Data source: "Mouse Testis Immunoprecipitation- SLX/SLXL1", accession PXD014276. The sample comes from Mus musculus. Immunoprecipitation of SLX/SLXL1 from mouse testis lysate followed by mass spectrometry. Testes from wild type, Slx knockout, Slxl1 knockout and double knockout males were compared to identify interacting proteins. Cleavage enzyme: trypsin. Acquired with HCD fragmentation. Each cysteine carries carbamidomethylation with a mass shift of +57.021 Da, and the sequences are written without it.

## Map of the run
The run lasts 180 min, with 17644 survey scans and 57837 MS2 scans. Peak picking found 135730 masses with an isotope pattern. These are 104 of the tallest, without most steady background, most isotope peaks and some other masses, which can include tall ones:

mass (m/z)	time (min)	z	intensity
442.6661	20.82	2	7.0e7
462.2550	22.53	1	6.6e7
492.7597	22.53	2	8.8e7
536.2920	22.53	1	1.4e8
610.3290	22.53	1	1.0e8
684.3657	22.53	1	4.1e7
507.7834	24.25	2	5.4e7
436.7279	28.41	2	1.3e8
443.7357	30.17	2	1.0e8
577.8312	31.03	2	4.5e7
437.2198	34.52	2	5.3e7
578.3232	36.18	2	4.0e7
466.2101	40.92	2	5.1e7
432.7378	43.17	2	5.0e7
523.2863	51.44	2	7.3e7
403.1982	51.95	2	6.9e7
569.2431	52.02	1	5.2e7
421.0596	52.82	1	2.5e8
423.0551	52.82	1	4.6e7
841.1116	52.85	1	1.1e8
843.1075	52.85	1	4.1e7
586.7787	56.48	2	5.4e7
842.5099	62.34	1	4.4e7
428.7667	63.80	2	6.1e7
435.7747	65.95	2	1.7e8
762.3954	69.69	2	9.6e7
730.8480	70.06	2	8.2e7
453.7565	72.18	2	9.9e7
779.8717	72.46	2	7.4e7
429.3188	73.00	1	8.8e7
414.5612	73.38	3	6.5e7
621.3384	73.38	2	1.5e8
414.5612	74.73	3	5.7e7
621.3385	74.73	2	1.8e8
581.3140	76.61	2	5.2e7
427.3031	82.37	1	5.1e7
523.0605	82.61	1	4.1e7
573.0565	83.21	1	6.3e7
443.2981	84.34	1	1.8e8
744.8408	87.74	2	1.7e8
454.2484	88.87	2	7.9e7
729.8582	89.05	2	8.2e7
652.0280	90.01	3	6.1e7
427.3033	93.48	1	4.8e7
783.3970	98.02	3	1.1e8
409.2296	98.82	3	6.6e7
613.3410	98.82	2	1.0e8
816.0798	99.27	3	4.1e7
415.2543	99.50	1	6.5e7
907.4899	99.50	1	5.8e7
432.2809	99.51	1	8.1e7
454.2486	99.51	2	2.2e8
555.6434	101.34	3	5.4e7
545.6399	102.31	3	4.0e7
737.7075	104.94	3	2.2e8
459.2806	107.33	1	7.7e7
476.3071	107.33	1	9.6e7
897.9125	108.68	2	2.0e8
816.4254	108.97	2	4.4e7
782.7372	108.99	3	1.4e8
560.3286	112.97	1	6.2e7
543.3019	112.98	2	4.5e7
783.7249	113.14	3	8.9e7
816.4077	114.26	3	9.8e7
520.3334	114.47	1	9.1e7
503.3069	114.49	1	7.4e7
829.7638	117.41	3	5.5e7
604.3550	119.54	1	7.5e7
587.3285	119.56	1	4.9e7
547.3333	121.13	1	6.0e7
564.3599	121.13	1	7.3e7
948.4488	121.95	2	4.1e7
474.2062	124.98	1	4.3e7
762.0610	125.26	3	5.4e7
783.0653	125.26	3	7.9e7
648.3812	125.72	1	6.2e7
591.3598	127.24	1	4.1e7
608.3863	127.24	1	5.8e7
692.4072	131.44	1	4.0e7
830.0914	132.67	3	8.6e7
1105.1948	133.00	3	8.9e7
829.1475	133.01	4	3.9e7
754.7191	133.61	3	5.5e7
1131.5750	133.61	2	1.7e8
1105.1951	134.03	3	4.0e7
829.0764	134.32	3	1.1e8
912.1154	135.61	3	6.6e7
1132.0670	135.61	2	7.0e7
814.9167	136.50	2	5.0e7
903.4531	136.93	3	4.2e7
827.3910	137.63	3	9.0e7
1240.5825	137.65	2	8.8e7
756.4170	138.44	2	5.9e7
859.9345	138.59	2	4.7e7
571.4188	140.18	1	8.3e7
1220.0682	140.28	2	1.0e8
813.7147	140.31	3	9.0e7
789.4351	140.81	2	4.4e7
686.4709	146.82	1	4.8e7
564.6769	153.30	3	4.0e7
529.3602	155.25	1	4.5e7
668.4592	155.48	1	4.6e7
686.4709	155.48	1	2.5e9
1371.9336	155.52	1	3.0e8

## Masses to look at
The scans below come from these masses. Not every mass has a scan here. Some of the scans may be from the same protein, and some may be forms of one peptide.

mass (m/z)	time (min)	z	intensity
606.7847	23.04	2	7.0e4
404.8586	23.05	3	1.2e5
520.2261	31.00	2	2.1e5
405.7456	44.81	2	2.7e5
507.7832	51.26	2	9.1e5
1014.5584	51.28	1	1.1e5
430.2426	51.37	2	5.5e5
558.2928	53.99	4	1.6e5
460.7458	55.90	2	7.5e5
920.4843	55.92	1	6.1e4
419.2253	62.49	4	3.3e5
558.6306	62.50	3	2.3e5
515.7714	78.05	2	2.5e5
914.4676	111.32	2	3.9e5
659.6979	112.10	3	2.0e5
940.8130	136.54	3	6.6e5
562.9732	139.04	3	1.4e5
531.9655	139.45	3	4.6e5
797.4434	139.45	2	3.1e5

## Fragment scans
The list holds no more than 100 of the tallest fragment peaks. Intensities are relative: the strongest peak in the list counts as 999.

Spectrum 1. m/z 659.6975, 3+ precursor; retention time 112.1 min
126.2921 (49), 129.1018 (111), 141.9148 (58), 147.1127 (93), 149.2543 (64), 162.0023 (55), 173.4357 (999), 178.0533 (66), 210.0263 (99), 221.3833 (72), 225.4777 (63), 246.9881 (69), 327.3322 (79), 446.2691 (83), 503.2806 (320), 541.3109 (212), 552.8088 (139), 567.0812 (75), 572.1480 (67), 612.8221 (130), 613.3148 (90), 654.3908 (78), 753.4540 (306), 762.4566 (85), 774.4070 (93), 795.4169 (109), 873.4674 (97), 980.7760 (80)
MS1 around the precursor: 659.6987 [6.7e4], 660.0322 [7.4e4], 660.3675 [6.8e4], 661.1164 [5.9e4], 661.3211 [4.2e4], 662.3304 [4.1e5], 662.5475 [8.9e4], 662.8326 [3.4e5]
Interpreted peaks:
- y1 +K, 147.11
- y6, 774.41
- y7 +V, 873.47
- y10²⁺ +HDV, 612.82
- b5, 541.31
- b6 +L, 654.39
- b7 +V, 753.45
- b9²⁺ +HD, 503.28
- b10²⁺ +V, 552.81
- b14²⁺, 795.42
- y1-H2O, 129.10
Top candidate: RVGIDLVHDVVEQELQK
Confidence: very strong, 99%
Runners-up: none close
Protein: Tektin-1 (Tekt1, Q9DAJ2)

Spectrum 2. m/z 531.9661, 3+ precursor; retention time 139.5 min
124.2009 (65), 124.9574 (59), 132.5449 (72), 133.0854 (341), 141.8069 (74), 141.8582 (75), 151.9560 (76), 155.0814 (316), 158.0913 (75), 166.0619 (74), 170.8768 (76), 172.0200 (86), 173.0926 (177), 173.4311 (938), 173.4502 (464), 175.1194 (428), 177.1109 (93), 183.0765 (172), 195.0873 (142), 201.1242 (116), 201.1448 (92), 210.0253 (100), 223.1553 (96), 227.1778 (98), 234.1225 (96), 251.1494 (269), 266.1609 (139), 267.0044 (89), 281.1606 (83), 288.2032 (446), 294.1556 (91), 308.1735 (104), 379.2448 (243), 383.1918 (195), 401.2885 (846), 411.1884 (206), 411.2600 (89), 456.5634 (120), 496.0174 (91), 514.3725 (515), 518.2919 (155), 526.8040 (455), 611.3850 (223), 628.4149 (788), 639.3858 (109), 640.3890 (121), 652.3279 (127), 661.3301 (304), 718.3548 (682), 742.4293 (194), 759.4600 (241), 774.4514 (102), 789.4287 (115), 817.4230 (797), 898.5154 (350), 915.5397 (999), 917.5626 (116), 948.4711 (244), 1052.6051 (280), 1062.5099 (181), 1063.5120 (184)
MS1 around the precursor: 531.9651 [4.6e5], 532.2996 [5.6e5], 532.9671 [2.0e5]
Interpreted peaks:
- y1 +R, 175.12
- y2 +I, 288.20
- y3 +L, 401.29
- y3²⁺, 201.14
- y4 +L, 514.37
- y5 +N, 628.41
- y6 +M, 759.46
- y8 +GV, 915.54
- y9 +H, 1052.61
- y9²⁺, 526.80
- y1-NH3, 158.09
- y5-NH3, 611.39
- y6-NH3, 742.43
- y8-NH3, 898.52
- y9-NH3²⁺, 518.29
- b2-H2O, 183.08
- b4-H2O, 411.19
- b6-H2O, 661.33
- b7-H2O, 718.35
- b8-H2O, 817.42
- b9-H2O, 948.47
- b10-H2O, 1062.51
- a2, 173.09
- internal-HG, 195.09
- internal-IH-CO, 223.16
- internal-II, 227.18
- internal-IH, 251.15
- internal-HGV, 294.16
- internal-IHG, 308.17
- b10-H2O iso1, 1063.51
Top candidate: EADIIHGVMNLLIR
Confidence: very strong, 99%
Runners-up: none close
Protein: Tektin-1 (Tekt1, Q9DAJ2)

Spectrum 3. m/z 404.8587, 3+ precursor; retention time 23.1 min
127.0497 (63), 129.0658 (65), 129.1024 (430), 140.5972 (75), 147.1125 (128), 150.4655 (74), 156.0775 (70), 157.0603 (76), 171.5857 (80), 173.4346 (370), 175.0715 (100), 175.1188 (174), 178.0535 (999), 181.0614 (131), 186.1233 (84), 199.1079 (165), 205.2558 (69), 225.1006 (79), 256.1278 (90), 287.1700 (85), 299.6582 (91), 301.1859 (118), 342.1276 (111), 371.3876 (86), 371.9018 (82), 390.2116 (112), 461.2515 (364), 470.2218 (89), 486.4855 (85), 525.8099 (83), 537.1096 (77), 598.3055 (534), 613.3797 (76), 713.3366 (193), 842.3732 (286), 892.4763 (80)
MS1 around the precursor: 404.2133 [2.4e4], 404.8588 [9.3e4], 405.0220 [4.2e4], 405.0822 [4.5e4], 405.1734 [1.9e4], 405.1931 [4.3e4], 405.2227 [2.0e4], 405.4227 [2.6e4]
Interpreted peaks:
- y1 +R, 175.12
- y3 +QS, 390.21
- y4 +A, 461.25
- y5 +H, 598.31
- y5²⁺, 299.66
- y6 +N[+0.9840], 713.34
- y7 +E, 842.37
- y8²⁺ +P, 470.22
- b2 +SS, 175.07
- b2-H2O, 157.06
- b3-H2O, 256.13
Top candidate: SSVPEN[+0.9840]HAQSR
Confidence: very strong, 99%
Runners-up: none close
Protein: Serine/arginine repetitive matrix protein 2 (Srrm2, Q8BTI8)

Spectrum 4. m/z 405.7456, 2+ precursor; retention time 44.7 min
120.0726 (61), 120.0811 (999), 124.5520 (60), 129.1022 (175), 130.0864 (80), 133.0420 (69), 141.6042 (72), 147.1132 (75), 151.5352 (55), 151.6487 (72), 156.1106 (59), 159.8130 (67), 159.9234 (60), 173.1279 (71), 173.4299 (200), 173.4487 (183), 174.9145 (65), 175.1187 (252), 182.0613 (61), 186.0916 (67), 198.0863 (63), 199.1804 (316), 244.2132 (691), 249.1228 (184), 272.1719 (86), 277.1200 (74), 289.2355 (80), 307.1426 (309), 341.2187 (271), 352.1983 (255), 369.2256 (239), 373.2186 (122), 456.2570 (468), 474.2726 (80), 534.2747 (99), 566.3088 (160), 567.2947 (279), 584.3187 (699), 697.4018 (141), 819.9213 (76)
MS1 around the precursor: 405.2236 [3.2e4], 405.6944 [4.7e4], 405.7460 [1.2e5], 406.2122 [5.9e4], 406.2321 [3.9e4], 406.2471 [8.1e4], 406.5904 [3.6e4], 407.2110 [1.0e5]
Interpreted peaks:
- y1 +R, 175.12
- y2 +P, 272.17
- y3 +P, 369.23
- y4 +S, 456.26
- y5 +Q, 584.32
- y6 +L, 697.40
- y3-NH3, 352.20
- y5-H2O, 566.31
- y5-NH3, 567.29
- a2, 199.18
Top candidate: LLQSPPR
Confidence: very strong, 99%
Runners-up: none close
Protein: Tektin-1 (Tekt1, Q9DAJ2)

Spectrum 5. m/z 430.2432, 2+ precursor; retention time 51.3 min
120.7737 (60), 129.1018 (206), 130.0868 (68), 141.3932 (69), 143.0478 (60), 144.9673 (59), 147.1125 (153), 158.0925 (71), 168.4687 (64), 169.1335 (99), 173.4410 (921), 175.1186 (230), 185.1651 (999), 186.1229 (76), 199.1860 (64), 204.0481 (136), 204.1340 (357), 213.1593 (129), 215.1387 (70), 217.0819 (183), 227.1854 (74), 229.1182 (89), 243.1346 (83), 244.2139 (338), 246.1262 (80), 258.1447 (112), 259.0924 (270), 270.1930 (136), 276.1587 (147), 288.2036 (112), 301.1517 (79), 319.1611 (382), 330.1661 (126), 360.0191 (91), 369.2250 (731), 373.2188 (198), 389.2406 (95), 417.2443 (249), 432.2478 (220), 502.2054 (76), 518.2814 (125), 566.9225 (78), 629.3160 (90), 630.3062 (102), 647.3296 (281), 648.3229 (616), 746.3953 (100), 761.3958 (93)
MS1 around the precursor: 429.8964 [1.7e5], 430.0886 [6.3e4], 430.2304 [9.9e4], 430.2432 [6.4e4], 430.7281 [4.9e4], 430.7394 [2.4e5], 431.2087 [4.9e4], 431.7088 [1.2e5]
Interpreted peaks:
- y1 +K, 147.11
- y2 +E, 276.16
- y3 +I, 389.24
- y4 +E, 518.28
- y5 +E, 647.33
- y6 +V, 746.40
- b2 +LV, 213.16
- y1-H2O, 129.10
- y1-NH3, 130.09
- y2-H2O, 258.14
- y5-H2O, 629.32
- y5-NH3, 630.31
- a2, 185.17
Top candidate: LVEEIEK
Confidence: very strong, 99%
Runners-up: none close
Protein: Tektin-1 (Tekt1, Q9DAJ2)

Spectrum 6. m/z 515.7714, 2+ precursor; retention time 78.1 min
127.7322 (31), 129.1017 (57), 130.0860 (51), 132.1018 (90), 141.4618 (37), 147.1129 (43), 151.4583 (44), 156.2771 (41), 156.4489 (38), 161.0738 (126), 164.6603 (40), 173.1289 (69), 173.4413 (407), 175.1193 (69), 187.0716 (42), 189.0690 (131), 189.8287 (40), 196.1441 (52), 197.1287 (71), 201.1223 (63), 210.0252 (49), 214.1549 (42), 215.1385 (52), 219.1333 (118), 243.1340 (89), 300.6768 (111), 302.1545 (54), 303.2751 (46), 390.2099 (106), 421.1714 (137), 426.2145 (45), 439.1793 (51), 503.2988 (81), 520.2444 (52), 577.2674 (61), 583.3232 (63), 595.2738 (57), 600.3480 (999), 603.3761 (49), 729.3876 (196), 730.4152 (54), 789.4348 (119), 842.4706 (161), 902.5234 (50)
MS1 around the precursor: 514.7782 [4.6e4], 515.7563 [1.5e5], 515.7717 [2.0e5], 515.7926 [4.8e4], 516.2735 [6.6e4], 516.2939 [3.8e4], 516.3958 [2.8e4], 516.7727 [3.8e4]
Interpreted peaks:
- y1 +R, 175.12
- y4 +GSA, 390.21
- y5 +L, 503.30
- y6 +P, 600.35
- y6²⁺, 300.68
- y7 +E, 729.39
- y8 +L, 842.47
- b2 +GM, 189.07
- b3 +L, 302.15
- y6-NH3, 583.32
- a2, 161.07
- internal-LE-CO, 215.14
- internal-LE, 243.13
Top candidate: GMLEPLGSAR
Confidence: very strong, 99%
Runners-up: none close
Protein: Serine/arginine repetitive matrix protein 2 (Srrm2, Q8BTI8)

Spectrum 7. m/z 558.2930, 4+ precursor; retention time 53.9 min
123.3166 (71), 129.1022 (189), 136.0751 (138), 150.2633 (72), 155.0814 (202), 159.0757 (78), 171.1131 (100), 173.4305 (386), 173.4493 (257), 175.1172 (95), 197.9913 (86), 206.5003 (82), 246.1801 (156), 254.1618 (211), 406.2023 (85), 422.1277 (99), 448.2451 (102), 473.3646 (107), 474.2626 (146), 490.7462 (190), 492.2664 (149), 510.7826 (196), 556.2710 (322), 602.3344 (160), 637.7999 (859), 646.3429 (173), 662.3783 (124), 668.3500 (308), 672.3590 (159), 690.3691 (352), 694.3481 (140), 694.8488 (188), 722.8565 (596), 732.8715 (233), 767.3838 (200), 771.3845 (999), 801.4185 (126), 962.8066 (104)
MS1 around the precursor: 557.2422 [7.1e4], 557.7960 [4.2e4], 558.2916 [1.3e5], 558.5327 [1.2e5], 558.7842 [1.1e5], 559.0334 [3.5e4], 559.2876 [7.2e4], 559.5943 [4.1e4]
Interpreted peaks:
- y2 +VK, 246.18
- y9²⁺, 556.27
- b9²⁺, 510.78
- b12²⁺ +VTD, 668.35
- b13²⁺ +E, 732.87
- y1-H2O, 129.10
- Imm-Y, 136.08
Top candidate: RSPSRPLPEVTDEYKNDVK
Confidence: strong, 85%
Runners-up: none close
Protein: Lupus La protein homolog (Ssb, P32067)

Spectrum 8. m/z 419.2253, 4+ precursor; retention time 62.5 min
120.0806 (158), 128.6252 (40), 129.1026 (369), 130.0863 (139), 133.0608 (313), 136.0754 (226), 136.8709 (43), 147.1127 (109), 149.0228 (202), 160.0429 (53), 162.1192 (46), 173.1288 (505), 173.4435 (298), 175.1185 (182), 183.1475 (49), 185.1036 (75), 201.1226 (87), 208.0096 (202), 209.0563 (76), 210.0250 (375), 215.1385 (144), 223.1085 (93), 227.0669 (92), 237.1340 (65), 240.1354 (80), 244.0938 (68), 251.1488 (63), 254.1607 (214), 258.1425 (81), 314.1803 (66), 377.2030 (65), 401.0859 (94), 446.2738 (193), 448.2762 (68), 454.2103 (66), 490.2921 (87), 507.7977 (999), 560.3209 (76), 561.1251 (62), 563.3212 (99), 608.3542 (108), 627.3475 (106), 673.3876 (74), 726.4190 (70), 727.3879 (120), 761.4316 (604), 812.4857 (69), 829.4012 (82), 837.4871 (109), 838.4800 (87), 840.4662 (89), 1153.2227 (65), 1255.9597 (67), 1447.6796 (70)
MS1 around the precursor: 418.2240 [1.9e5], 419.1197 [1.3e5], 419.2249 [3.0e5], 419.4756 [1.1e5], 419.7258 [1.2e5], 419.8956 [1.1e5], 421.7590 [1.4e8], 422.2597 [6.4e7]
Interpreted peaks:
- y1 +K, 147.11
- y3 +TE, 377.20
- y4 +I, 490.29
- y5 +H, 627.35
- y5²⁺, 314.18
- y7 +PL, 837.49
- b2 +SL, 201.12
- y1-H2O, 129.10
- y1-NH3, 130.09
- y2-H2O, 258.14
- y4-NH3²⁺, 237.13
- a2, 173.13
- Imm-Y, 136.08
Top candidate: SLESYKEPLHITEK
Confidence: strong, 90%
Runners-up: none close
Protein: Tektin-1 (Tekt1, Q9DAJ2)

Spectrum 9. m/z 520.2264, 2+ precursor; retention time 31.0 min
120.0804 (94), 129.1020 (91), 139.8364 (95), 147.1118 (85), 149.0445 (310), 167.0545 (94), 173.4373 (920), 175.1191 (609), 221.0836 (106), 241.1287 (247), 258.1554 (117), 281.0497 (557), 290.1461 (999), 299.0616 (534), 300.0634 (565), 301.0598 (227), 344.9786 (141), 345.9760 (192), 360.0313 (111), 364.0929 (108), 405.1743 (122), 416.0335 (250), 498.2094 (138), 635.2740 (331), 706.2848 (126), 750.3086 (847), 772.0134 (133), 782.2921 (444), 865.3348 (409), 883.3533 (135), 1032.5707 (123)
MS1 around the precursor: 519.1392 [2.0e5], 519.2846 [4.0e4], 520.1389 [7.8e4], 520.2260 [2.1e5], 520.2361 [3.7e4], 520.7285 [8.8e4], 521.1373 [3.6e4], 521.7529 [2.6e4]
Interpreted peaks:
- y1 +R, 175.12
- y2 +D, 290.15
- y3 +D, 405.17
- y6 +FDD, 782.29
- b2 +TR, 258.16
- b5 +FDD, 635.27
- b6 +D, 750.31
- b7 +D, 865.33
- b2-NH3, 241.13
- Imm-F, 120.08
Top candidate: TRFDDDDR
Confidence: strong, 95%
Runners-up: none close
Protein: Lupus La protein homolog (Ssb, P32067)

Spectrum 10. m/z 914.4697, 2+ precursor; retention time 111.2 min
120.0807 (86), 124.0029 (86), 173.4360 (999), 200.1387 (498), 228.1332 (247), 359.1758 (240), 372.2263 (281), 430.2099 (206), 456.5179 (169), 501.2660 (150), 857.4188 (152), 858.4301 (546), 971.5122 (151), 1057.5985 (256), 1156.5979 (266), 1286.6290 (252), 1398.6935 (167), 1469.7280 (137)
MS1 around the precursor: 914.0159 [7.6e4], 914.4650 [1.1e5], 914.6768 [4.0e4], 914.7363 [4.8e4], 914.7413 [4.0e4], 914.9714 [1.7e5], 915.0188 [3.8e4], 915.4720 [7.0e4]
Interpreted peaks:
- y4, 372.23
- y5 +E, 501.27
- y8 +TQQ, 858.43
- y9 +I, 971.51
- y11 +NA, 1156.60
- b2 +NI, 228.13
- b3 +M, 359.18
- b4 +A, 430.21
- b8, 857.42
- a2, 200.14
Top candidate: NIMALENAITQQEGPAK
Confidence: very strong, 99%
Runners-up: none close
Protein: Tektin-1 (Tekt1, Q9DAJ2)

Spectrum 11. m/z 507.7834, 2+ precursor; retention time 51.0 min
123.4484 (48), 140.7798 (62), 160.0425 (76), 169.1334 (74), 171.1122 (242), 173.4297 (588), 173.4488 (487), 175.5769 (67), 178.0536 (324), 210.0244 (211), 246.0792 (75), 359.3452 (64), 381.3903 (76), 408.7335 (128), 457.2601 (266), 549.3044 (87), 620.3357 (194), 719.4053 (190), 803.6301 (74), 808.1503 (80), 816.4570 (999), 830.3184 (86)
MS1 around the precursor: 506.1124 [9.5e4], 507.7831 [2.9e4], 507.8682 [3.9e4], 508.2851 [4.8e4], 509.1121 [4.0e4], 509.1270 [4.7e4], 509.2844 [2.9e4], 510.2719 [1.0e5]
Interpreted peaks:
- y5, 549.30
- y6 +A, 620.34
- y7 +V, 719.41
- y8 +P, 816.46
- y8²⁺, 408.73
- y9²⁺ +P, 457.26
- a2, 171.11
Top candidate: TPPVALSSSR
Confidence: very strong, 99%
Runners-up: none close
Protein: Serine/arginine repetitive matrix protein 2 (Srrm2, Q8BTI8)

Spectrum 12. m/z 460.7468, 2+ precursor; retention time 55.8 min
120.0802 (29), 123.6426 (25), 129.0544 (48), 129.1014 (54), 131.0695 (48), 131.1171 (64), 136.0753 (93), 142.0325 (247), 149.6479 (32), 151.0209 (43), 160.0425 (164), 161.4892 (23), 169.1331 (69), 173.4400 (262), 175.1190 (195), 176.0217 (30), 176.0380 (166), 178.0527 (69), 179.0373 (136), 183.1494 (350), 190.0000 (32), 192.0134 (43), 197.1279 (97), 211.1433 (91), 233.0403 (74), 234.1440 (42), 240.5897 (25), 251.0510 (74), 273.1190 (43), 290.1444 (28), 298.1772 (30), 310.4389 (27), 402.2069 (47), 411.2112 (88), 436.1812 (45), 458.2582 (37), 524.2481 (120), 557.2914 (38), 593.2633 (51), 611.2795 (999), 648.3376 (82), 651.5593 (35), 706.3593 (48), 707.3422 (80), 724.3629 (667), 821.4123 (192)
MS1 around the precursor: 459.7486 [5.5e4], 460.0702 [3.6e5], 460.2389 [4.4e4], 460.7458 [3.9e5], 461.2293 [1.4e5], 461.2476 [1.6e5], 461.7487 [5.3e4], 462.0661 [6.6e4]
Interpreted peaks:
- y1 +R, 175.12
- y2 +D, 290.14
- y4 +AY, 524.25
- y5 +S, 611.28
- y6 +L, 724.36
- y7 +P, 821.41
- y7²⁺, 411.21
- b2 +VP, 197.13
- y2-NH3, 273.12
- y3-NH3, 436.18
- y5-H2O, 593.26
- y6-H2O, 706.36
- y6-NH3, 707.34
- y7-H2O²⁺, 402.21
- a2, 169.13
- internal-PL-CO, 183.15
- internal-PL, 211.14
- internal-PLS, 298.18
- Imm-Y, 136.08
Top candidate: VPLSAYDR
Confidence: very strong, 99%
Runners-up: none close
Protein: Serine/arginine repetitive matrix protein 2 (Srrm2, Q8BTI8)

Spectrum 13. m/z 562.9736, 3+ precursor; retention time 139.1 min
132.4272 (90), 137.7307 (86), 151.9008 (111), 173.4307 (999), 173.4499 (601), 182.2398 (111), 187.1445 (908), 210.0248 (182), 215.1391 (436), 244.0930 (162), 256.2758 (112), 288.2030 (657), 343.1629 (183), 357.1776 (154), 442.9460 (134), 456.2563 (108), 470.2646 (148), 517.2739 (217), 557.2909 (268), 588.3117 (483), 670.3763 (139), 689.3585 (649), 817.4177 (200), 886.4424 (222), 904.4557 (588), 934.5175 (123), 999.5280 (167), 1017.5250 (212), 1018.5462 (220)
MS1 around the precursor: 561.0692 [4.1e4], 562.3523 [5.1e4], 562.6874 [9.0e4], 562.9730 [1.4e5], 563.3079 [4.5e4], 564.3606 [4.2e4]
Interpreted peaks:
- y2 +LR, 288.20
- y4 +ND, 517.27
- y5 +A, 588.31
- y6 +T, 689.36
- y7 +Q, 817.42
- y8 +S, 904.46
- y9 +L, 1017.53
- b2 +TL, 215.14
- b5 +VDQ, 557.29
- b6 +I, 670.38
- y8-H2O, 886.44
- y9-H2O, 999.53
- a2, 187.14
- internal-DQ, 244.09
- internal-VDQ, 343.16
- internal-DQI, 357.18
- internal-DQIL, 470.26
Top candidate: TLVDQILSQTANDLR
Confidence: very strong, 99%
Runners-up: none close
Protein: Tektin-1 (Tekt1, Q9DAJ2)

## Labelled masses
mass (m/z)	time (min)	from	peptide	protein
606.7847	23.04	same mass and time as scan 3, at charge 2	SSVPEN[+0.9840]HAQSR	Srrm2
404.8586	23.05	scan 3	SSVPEN[+0.9840]HAQSR	Srrm2
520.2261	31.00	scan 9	TRFDDDDR	Ssb
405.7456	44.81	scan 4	LLQSPPR	Tekt1
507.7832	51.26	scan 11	TPPVALSSSR	Srrm2
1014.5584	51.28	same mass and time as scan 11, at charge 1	TPPVALSSSR	Srrm2
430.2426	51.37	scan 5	LVEEIEK	Tekt1
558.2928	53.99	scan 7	RSPSRPLPEVTDEYKNDVK	Ssb
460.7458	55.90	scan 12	VPLSAYDR	Srrm2
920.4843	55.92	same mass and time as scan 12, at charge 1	VPLSAYDR	Srrm2
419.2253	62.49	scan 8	SLESYKEPLHITEK	Tekt1
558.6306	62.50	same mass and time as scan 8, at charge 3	SLESYKEPLHITEK	Tekt1
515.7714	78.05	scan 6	GMLEPLGSAR	Srrm2
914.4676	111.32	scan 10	NIMALENAITQQEGPAK	Tekt1
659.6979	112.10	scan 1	RVGIDLVHDVVEQELQK	Tekt1
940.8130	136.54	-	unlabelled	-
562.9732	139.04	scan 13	TLVDQILSQTANDLR	Tekt1
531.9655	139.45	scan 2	EADIIHGVMNLLIR	Tekt1
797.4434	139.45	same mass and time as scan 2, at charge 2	EADIIHGVMNLLIR	Tekt1

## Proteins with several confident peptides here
- Scans 1, 2, 4, 5, 8, 10 and 13: 7 peptides of Tektin-1 (Tekt1, Q9DAJ2). These scans cover residues 4-10, 44-50, 101-114, 122-152, 240-254 and 295-311 of its 418 residues.
- Scans 3, 6, 11 and 12: 4 peptides of Serine/arginine repetitive matrix protein 2 (Srrm2, Q8BTI8). These scans cover residues 2056-2065, 2086-2095, 2122-2132 and 2338-2345 of its 2703 residues.
- Scans 7 and 9: 2 peptides of Lupus La protein homolog (Ssb, P32067). These scans cover residues 91-109 and 377-384 of its 415 residues.